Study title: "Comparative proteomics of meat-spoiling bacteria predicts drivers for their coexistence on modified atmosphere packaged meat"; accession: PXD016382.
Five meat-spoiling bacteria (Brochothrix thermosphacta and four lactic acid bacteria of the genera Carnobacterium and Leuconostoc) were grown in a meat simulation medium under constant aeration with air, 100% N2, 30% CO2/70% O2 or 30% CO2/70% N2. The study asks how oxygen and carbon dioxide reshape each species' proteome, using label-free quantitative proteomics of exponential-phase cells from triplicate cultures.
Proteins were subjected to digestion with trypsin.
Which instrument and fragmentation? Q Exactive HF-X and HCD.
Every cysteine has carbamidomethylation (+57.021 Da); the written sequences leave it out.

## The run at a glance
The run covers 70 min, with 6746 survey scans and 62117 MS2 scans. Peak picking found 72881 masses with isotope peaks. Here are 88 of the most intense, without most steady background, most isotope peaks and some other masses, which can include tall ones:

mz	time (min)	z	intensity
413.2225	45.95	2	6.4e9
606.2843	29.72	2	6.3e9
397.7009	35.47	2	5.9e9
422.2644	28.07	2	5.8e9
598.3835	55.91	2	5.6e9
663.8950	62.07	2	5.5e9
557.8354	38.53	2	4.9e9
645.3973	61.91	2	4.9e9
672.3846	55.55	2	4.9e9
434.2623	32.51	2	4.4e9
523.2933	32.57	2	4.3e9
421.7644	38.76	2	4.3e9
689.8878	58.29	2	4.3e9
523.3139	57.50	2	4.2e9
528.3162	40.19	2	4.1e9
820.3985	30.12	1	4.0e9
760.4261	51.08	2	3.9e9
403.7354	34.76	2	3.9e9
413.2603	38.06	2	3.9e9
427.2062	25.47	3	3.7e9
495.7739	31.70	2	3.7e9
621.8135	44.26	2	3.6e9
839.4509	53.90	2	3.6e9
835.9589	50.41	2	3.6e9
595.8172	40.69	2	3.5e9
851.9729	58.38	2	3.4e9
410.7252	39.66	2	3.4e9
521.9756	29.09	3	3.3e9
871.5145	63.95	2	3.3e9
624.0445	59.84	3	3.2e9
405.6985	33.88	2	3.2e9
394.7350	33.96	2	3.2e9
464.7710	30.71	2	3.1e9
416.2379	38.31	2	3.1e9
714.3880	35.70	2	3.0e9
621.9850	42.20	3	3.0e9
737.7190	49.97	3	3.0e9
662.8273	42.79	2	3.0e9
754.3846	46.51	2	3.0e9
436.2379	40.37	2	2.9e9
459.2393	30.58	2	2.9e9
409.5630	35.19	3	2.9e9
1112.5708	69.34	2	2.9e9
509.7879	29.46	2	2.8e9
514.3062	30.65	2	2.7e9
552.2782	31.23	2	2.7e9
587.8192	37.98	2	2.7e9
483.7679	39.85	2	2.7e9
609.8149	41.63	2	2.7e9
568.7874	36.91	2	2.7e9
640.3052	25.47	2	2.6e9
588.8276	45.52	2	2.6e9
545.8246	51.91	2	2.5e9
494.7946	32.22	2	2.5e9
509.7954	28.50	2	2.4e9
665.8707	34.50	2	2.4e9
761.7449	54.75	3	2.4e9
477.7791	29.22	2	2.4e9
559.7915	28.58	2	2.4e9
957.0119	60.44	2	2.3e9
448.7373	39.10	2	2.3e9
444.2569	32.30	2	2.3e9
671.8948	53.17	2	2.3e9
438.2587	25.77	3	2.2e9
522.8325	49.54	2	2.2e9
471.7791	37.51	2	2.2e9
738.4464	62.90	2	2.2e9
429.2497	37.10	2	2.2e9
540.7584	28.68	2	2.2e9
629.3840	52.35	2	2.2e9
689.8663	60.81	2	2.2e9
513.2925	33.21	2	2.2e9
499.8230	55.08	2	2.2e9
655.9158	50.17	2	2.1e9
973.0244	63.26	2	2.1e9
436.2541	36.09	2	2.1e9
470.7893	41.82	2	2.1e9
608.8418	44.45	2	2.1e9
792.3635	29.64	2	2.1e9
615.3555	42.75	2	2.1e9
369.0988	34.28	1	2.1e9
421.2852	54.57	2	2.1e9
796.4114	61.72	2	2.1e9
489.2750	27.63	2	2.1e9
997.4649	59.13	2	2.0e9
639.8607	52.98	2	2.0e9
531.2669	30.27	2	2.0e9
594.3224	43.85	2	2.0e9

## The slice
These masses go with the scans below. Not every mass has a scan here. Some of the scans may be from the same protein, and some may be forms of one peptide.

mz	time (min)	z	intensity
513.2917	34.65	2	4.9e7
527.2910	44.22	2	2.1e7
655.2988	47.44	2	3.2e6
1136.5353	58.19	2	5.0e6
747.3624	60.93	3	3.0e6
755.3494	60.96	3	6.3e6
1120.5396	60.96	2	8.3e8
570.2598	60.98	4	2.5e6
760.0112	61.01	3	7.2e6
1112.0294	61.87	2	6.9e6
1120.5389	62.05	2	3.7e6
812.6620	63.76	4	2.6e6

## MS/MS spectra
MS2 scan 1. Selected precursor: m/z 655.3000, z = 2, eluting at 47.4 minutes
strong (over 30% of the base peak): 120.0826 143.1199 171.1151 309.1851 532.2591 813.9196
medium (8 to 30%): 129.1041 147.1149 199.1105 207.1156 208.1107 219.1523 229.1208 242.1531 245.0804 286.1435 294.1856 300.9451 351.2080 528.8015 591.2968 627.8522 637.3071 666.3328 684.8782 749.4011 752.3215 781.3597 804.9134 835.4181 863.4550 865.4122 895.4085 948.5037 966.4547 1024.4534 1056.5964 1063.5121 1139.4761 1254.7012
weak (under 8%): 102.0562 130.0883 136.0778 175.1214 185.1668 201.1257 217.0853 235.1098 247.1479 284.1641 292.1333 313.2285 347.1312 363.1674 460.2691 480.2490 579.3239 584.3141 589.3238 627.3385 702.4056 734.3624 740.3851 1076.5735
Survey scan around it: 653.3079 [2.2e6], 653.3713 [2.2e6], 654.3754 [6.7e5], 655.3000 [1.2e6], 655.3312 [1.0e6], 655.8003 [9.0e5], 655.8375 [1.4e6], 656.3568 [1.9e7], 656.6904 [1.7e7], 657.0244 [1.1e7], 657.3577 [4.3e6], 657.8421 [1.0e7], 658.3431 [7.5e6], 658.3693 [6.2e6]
Match: GLDENDWEGFK (very strong, 99%)
From: Enolase (eno, A0A2R7ZY60)
Peak assignments: 102.0562 [imm. E], 120.0826 [imm. F], 129.1041 [y1-H2O], 130.0883 [y1-NH3], 143.1199 [a2], 147.1149 [y1], 171.1151 [b2], 286.1435 [b3], 294.1856 [y2], 351.2080 [y3], 480.2490 [y4], 666.3328 [y5], 781.3597 [y6], 895.4085 [y7], 1024.4534 [y8], 1139.4761 [y9]

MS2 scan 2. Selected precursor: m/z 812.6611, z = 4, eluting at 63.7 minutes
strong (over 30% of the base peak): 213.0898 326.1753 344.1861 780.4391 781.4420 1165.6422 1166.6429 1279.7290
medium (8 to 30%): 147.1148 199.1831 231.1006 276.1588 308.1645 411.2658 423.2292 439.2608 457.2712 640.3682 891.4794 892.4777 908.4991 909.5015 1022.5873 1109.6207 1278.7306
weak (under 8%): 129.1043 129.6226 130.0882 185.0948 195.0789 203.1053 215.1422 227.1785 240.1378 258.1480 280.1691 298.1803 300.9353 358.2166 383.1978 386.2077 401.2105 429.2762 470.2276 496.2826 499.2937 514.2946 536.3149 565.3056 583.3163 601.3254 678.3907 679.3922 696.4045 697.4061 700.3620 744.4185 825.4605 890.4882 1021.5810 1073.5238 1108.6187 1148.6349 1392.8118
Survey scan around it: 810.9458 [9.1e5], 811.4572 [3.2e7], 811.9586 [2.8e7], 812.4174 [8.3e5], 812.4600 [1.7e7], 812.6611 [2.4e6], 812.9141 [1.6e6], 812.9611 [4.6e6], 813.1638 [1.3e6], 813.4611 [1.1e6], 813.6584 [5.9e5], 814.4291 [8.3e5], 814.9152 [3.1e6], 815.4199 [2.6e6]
Match: unidentified

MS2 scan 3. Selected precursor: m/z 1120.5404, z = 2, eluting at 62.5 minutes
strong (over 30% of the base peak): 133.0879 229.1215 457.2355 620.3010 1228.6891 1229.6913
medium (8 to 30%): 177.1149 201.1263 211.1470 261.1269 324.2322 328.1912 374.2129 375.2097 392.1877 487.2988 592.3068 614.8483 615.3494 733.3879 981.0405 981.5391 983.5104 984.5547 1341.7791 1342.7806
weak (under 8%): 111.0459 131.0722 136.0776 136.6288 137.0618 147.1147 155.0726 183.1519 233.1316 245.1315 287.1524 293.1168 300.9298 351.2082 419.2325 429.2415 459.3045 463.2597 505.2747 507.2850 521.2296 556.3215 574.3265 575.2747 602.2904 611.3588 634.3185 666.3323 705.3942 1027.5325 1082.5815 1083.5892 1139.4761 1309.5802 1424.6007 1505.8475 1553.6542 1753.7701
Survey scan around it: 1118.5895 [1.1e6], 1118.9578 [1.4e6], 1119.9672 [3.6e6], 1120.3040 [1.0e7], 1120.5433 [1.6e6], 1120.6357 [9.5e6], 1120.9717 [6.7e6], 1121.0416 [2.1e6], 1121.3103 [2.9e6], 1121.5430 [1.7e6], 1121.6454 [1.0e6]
Compared with scan 1, the neutral mass is about 930.48 Da heavier. Shared peaks include that scan's y1, y3, y5 and y9.
Match: YPIISIEDGLDENDWEGFK (strong, 90%)
From: Enolase (eno, A0A2R7ZY60)
Peak assignments: 136.0776 [imm. Y], 147.1147 [y1], 233.1316 [a2], 261.1269 [b2], 351.2082 [y3], 374.2129 [b3], 459.3045 [a4], 487.2988 [b4], 556.3215 [b5-H2O], 574.3265 [b5], 666.3323 [y5], 1083.5892 [b10-H2O], 1139.4761 [y9], 1309.5802 [y11], 1424.6007 [y12], 1553.6542 [y13], 1753.7701 [y15]

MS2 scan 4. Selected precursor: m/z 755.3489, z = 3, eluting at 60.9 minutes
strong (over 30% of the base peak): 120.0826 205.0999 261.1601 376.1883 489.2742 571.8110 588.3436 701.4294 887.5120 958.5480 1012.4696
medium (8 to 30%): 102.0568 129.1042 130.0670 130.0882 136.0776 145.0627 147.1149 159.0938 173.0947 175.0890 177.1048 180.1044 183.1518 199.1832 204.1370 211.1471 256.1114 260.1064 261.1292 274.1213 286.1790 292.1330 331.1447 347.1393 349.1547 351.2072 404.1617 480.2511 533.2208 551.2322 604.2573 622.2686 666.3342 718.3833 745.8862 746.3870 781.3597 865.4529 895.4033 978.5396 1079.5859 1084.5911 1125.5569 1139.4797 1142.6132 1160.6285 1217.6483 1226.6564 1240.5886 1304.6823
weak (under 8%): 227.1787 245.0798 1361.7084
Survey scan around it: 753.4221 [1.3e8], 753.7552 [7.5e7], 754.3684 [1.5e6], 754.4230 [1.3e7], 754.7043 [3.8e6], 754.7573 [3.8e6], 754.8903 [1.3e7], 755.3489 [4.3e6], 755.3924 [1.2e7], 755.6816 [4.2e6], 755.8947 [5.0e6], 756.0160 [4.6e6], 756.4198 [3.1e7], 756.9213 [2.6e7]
Relative to scan 3, the neutral mass is about 23.96 Da heavier. Shared peaks include that scan's b2, y1, y3, y5 and y9.
Match: YPIISIEDGLDENDWEGFK and an aluminium ion in place of three protons (+23.958 Da), position not fixed by the fragments (strong, 90%)
From: Enolase (eno, A0A2R7ZY60)
Peak assignments: 102.0568 [imm. E], 120.0826 [imm. F], 129.1042 [y1-H2O], 130.0882 [y1-NH3], 136.0776 [imm. Y], 147.1149 [y1], 159.0938 [imm. W], 261.1292 [b2], 351.2072 [y3], 480.2511 [y4], 666.3342 [y5], 781.3597 [y6], 895.4033 [y7], 1012.4696 [b9], 1125.5569 [b10], 1139.4797 [y9], 1240.5886 [b11]

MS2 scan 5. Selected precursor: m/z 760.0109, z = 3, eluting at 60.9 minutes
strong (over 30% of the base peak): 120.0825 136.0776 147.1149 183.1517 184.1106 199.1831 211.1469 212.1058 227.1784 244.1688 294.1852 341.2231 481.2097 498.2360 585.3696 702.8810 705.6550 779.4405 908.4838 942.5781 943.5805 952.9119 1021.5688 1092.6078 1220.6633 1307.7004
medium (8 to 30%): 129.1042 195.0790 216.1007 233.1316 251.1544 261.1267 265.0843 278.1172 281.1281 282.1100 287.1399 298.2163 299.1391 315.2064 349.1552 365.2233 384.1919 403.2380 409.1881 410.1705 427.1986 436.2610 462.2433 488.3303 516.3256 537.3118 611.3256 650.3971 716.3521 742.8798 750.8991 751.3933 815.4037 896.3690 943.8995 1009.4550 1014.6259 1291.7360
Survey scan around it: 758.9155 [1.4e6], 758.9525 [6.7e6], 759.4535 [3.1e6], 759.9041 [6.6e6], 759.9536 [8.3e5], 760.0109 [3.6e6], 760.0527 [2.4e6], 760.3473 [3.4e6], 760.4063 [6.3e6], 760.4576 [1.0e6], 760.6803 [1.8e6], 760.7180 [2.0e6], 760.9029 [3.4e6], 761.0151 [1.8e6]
Match: YPIISIEDGLDENDWEGFK and a calcium ion in place of two protons (+37.947 Da), position not fixed by the fragments (weak, 40%)
From: Enolase (eno, A0A2R7ZY60), if the peptide is right
Peak assignments: 120.0825 [imm. F], 129.1042 [y1-H2O], 136.0776 [imm. Y], 147.1149 [y1], 233.1316 [a2], 261.1267 [b2], 294.1852 [y2], 462.2433 [y4-H2O], 705.6550 [y18^3], 896.3690 [y15^2], 943.8995 [y16-H2O^2], 952.9119 [y16^2], 1009.4550 [y17^2]

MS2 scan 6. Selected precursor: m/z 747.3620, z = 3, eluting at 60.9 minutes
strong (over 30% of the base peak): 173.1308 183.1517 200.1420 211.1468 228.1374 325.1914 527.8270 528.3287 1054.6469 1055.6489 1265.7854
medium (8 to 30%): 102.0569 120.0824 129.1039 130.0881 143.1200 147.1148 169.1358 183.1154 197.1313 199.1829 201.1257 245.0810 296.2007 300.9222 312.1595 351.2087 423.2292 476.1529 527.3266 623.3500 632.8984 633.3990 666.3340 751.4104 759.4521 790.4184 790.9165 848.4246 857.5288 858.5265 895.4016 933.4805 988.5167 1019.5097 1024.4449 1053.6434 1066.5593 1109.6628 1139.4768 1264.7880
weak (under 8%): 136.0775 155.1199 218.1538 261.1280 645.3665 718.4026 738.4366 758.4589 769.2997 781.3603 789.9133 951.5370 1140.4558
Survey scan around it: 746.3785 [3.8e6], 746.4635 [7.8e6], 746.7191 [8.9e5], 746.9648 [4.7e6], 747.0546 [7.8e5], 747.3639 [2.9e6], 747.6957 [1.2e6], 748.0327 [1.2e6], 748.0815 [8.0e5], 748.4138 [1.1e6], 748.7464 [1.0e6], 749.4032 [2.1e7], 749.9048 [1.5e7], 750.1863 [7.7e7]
Same neutral mass as scan 3, in a different charge state, but 2 min earlier. Shared peaks include that scan's b2, y1, y3, y5 and y9.
Match: YPIISIEDGLDENDWEGFK (strong, 90%)
From: Enolase (eno, A0A2R7ZY60)
Peak assignments: 102.0569 [imm. E], 120.0824 [imm. F], 129.1039 [y1-H2O], 130.0881 [y1-NH3], 136.0775 [imm. Y], 147.1148 [y1], 261.1280 [b2], 351.2087 [y3], 666.3340 [y5], 781.3603 [y6], 895.4016 [y7], 988.5167 [b9], 1024.4449 [y8], 1139.4768 [y9]

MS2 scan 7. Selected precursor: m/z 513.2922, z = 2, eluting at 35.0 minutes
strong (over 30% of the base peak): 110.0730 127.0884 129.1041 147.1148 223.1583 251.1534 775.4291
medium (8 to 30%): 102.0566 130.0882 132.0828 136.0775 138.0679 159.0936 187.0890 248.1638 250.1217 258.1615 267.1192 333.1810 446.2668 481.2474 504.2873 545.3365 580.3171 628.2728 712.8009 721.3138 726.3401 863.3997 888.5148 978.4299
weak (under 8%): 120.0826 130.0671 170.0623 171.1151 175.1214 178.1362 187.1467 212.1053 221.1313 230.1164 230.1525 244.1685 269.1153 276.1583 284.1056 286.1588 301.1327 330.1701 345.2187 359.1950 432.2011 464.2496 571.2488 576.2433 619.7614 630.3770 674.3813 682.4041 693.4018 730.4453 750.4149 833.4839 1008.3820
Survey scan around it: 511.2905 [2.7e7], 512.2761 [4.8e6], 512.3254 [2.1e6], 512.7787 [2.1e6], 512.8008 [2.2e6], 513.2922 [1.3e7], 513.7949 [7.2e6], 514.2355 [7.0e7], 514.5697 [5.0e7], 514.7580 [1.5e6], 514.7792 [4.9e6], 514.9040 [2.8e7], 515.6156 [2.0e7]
Match: HLTEVLGEK (very strong, 99%)
From: Enolase (eno, A0A2R7ZY60)
Peak assignments: 102.0566 [imm. E], 110.0730 [imm. H], 129.1041 [y1-H2O], 130.0882 [y1-NH3], 147.1148 [y1], 171.1151 [int(LG)], 223.1583 [a2], 251.1534 [b2], 276.1583 [y2], 330.1701 [int(TEV)], 333.1810 [y3], 446.2668 [y4], 481.2474 [b4], 504.2873 [precursor-H2O^2], 545.3365 [y5], 580.3171 [b5], 674.3813 [y6], 693.4018 [b6], 775.4291 [y7], 888.5148 [y8]

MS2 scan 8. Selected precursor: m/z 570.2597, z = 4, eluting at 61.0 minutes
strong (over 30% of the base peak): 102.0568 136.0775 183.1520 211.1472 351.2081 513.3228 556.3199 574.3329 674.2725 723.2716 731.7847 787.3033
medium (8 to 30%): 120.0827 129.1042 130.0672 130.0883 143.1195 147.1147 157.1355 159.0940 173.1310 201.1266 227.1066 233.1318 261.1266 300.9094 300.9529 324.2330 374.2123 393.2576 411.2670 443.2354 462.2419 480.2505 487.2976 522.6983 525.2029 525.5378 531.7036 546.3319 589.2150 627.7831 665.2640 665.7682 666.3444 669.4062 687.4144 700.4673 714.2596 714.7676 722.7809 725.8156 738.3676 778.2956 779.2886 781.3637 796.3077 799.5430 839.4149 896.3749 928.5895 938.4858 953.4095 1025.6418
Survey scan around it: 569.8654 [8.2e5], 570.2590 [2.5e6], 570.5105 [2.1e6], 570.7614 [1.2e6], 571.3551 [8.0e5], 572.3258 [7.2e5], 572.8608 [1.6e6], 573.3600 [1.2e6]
Relative to scan 3, this peptide measures about 37.94 Da heavier. The peaks in common include that scan's b2, b3, b4, b5, y1 and y3.
Match: YPIISIEDGLDENDWEGFK plus a calcium ion in place of two protons (+37.947 Da), site not determined (strong, 90%)
From: Enolase (eno, A0A2R7ZY60)
Peak assignments: 102.0568 [imm. E], 120.0827 [imm. F], 129.1042 [y1-H2O], 130.0883 [y1-NH3], 136.0775 [imm. Y], 147.1147 [y1], 159.0940 [imm. W], 173.1310 [int(IS-CO)], 183.1520 [int(PI-CO)], 201.1266 [int(IS)], 211.1472 [int(PI)], 233.1318 [a2], 261.1266 [b2], 324.2330 [int(PII)], 351.2081 [y3], 374.2123 [b3], 411.2670 [int(PIIS)], 462.2419 [y4-H2O], 480.2505 [y4], 487.2976 [b4], 522.6983 [y8-H2O^2], 531.7036 [y8^2], 546.3319 [a5], 556.3199 [b5-H2O], 574.3329 [b5], 589.2150 [y9^2], 665.2640 [y11-H2O^2], 665.7682 [y11-H2O^2 M+1], 669.4062 [b6-H2O], 674.2725 [y11^2], 687.4144 [b6], 722.7809 [y12-H2O^2], 723.2716 [y12-NH3^2], 731.7847 [y12^2], 781.3637 [y6], 787.3033 [y13-H2O^2], 796.3077 [y13^2], 896.3749 [y15^2]

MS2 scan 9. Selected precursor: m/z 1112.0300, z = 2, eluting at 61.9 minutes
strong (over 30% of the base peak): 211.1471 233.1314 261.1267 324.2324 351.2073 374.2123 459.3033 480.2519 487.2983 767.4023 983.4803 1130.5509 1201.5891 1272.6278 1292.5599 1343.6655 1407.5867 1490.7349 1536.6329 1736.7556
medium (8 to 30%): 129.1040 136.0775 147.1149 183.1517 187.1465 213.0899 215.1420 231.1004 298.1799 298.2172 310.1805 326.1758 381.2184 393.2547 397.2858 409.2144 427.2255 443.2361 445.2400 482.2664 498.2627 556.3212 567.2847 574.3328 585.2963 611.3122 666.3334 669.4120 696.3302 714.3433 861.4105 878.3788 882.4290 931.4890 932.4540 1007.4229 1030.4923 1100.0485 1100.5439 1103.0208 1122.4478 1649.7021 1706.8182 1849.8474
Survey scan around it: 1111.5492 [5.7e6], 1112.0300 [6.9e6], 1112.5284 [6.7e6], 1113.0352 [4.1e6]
Relative to scan 6, this peptide measures about 17.02 Da lighter. Recurring here: scan 6's b2, y1, y3 and y5. Moved by the same mass: scan 6's y7 to 878.3788, y8 to 1007.4229, y9 to 1122.4478.
Match: YPIISIEDGLDEN(-nh3)DWEGFK (moderate, 75%)
From: Enolase (eno, A0A2R7ZY60), if the peptide is right
Peak assignments: 129.1040 [y1-H2O], 136.0775 [imm. Y], 147.1149 [y1], 183.1517 [int(PI-CO)], 211.1471 [int(PI)], 233.1314 [a2], 261.1267 [b2], 324.2324 [int(PII)], 351.2073 [y3], 374.2123 [b3], 459.3033 [a4], 480.2519 [y4], 487.2983 [b4], 556.3212 [b5-H2O], 574.3328 [b5], 666.3334 [y5], 669.4120 [b6-H2O], 878.3788 [y7], 931.4890 [b8], 1007.4229 [y8], 1030.4923 [y18^2], 1103.0208 [precursor-H2O^2], 1122.4478 [y9], 1292.5599 [y11], 1407.5867 [y12], 1536.6329 [y13], 1736.7556 [y15], 1849.8474 [y16]

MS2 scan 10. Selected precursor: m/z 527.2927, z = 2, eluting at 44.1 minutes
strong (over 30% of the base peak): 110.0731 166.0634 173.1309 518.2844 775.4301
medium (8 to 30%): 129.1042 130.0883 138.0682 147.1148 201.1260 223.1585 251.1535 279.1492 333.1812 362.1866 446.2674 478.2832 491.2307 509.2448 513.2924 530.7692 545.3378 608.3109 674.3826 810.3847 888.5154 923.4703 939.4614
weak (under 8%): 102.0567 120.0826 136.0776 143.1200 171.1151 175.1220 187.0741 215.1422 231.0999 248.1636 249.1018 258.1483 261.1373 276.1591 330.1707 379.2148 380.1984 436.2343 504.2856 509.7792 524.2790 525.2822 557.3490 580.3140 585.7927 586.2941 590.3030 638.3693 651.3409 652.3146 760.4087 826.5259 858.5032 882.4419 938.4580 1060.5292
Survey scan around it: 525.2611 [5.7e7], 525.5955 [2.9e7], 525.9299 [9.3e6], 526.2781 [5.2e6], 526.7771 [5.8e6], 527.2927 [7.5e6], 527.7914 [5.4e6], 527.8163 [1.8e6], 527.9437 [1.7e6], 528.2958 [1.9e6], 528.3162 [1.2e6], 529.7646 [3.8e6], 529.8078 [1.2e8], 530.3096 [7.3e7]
Against scan 7, the neutral mass is about 28.00 Da heavier. Recurring here: scan 7's y1, y2, y3, y4, y5, y6, y7 and y8. Moved by the same mass: scan 7's b2 to 279.1492, b4 to 509.2448, b5 to 608.3109.
Match: (fo)-HLTEVLGEK (strong, 90%)
From: Enolase (eno, A0A2R7ZY60)
Peak assignments: 102.0567 [imm. E], 110.0731 [imm. H], 129.1042 [y1-H2O], 130.0883 [y1-NH3], 138.0682 [a1], 143.1200 [int(LG-CO)], 147.1148 [y1], 166.0634 [b1], 171.1151 [int(LG)], 187.0741 [int(GE)], 215.1422 [int(LT)], 231.0999 [int(TE)], 251.1535 [a2], 258.1483 [y2-H2O], 261.1373 [b2-H2O], 276.1591 [y2], 279.1492 [b2], 330.1707 [int(TEV)], 333.1812 [y3], 362.1866 [b3-H2O], 379.2148 [y7-H2O^2], 380.1984 [b3], 446.2674 [y4], 491.2307 [b4-H2O], 509.2448 [b4], 518.2844 [precursor-H2O^2], 545.3378 [y5], 580.3140 [a5], 590.3030 [b5-H2O], 608.3109 [b5], 674.3826 [y6], 760.4087 [b7-H2O], 775.4301 [y7], 888.5154 [y8]

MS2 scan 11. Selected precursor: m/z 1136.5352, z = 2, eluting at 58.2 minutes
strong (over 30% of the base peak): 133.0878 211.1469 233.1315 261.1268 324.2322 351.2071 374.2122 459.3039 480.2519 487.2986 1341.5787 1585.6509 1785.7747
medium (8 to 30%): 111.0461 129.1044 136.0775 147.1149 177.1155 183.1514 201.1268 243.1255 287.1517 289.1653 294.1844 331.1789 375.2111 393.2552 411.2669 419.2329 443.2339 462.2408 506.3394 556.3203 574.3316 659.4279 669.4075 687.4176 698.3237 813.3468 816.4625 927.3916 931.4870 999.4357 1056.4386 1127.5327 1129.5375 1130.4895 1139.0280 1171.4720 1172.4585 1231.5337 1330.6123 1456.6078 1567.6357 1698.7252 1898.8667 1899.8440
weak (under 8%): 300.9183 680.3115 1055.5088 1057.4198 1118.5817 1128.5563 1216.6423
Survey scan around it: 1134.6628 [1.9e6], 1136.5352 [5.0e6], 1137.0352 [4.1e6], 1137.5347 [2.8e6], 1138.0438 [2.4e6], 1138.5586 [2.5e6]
Against scan 3, the neutral mass is about 31.99 Da heavier. The peaks in common include that scan's b2, b3, b4, b5, y1 and y3. Shifted by that mass: scan 3's y5 to 698.3237, y9 to 1171.4720, y11 to 1341.5787, y12 to 1456.6078, y13 to 1585.6509.
Match: YPIISIEDGLDENDW(diox)EGFK (strong, 90%)
From: Enolase (eno, A0A2R7ZY60)
Peak assignments: 129.1044 [y1-H2O], 136.0775 [imm. Y], 147.1149 [y1], 183.1514 [int(PI-CO)], 201.1268 [int(IS)], 211.1469 [int(PI)], 233.1315 [a2], 261.1268 [b2], 294.1844 [y2], 324.2322 [int(PII)], 351.2071 [y3], 374.2122 [b3], 411.2669 [int(PIIS)], 459.3039 [a4], 462.2408 [y4-H2O], 480.2519 [y4], 487.2986 [b4], 556.3203 [b5-H2O], 574.3316 [b5], 669.4075 [b6-H2O], 680.3115 [y5-H2O], 687.4176 [b6], 698.3237 [y5], 813.3468 [y6], 816.4625 [b7], 927.3916 [y7], 931.4870 [b8], 1056.4386 [y8], 1127.5327 [precursor-H2O^2], 1171.4720 [y9], 1341.5787 [y11], 1456.6078 [y12], 1567.6357 [y13-H2O], 1585.6509 [y13], 1698.7252 [y14], 1785.7747 [y15], 1898.8667 [y16]

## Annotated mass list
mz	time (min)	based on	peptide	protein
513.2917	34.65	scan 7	HLTEVLGEK	eno
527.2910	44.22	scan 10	(fo)-HLTEVLGEK	eno
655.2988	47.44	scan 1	GLDENDWEGFK	eno
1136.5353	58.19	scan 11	YPIISIEDGLDENDW(diox)EGFK	eno
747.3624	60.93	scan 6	YPIISIEDGLDENDWEGFK	eno
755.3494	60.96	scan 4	YPIISIEDGLDENDWEGFK, carrying an aluminium ion in place of three protons (+23.958 Da) at an undetermined site	eno
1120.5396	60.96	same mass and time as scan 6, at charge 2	YPIISIEDGLDENDWEGFK	eno
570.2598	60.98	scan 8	YPIISIEDGLDENDWEGFK with a calcium ion in place of two protons (+37.947 Da) (unlocalised)	eno
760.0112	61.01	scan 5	YPIISIEDGLDENDWEGFK plus a calcium ion in place of two protons (+37.947 Da), site not determined (only a guess)	eno, if the peptide is right
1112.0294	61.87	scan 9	YPIISIEDGLDEN(-nh3)DWEGFK (uncertain)	eno, if the peptide is right
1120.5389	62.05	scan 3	YPIISIEDGLDENDWEGFK	eno
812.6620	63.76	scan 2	unlabelled	-

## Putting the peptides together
- Scans 1, 3, 4, 6, 7, 8, 10 and 11: 3 peptides of Enolase (eno, A0A2R7ZY60). These scans cover residues 281-308 of its 431 residues. Scans 5 and 9 may belong here too.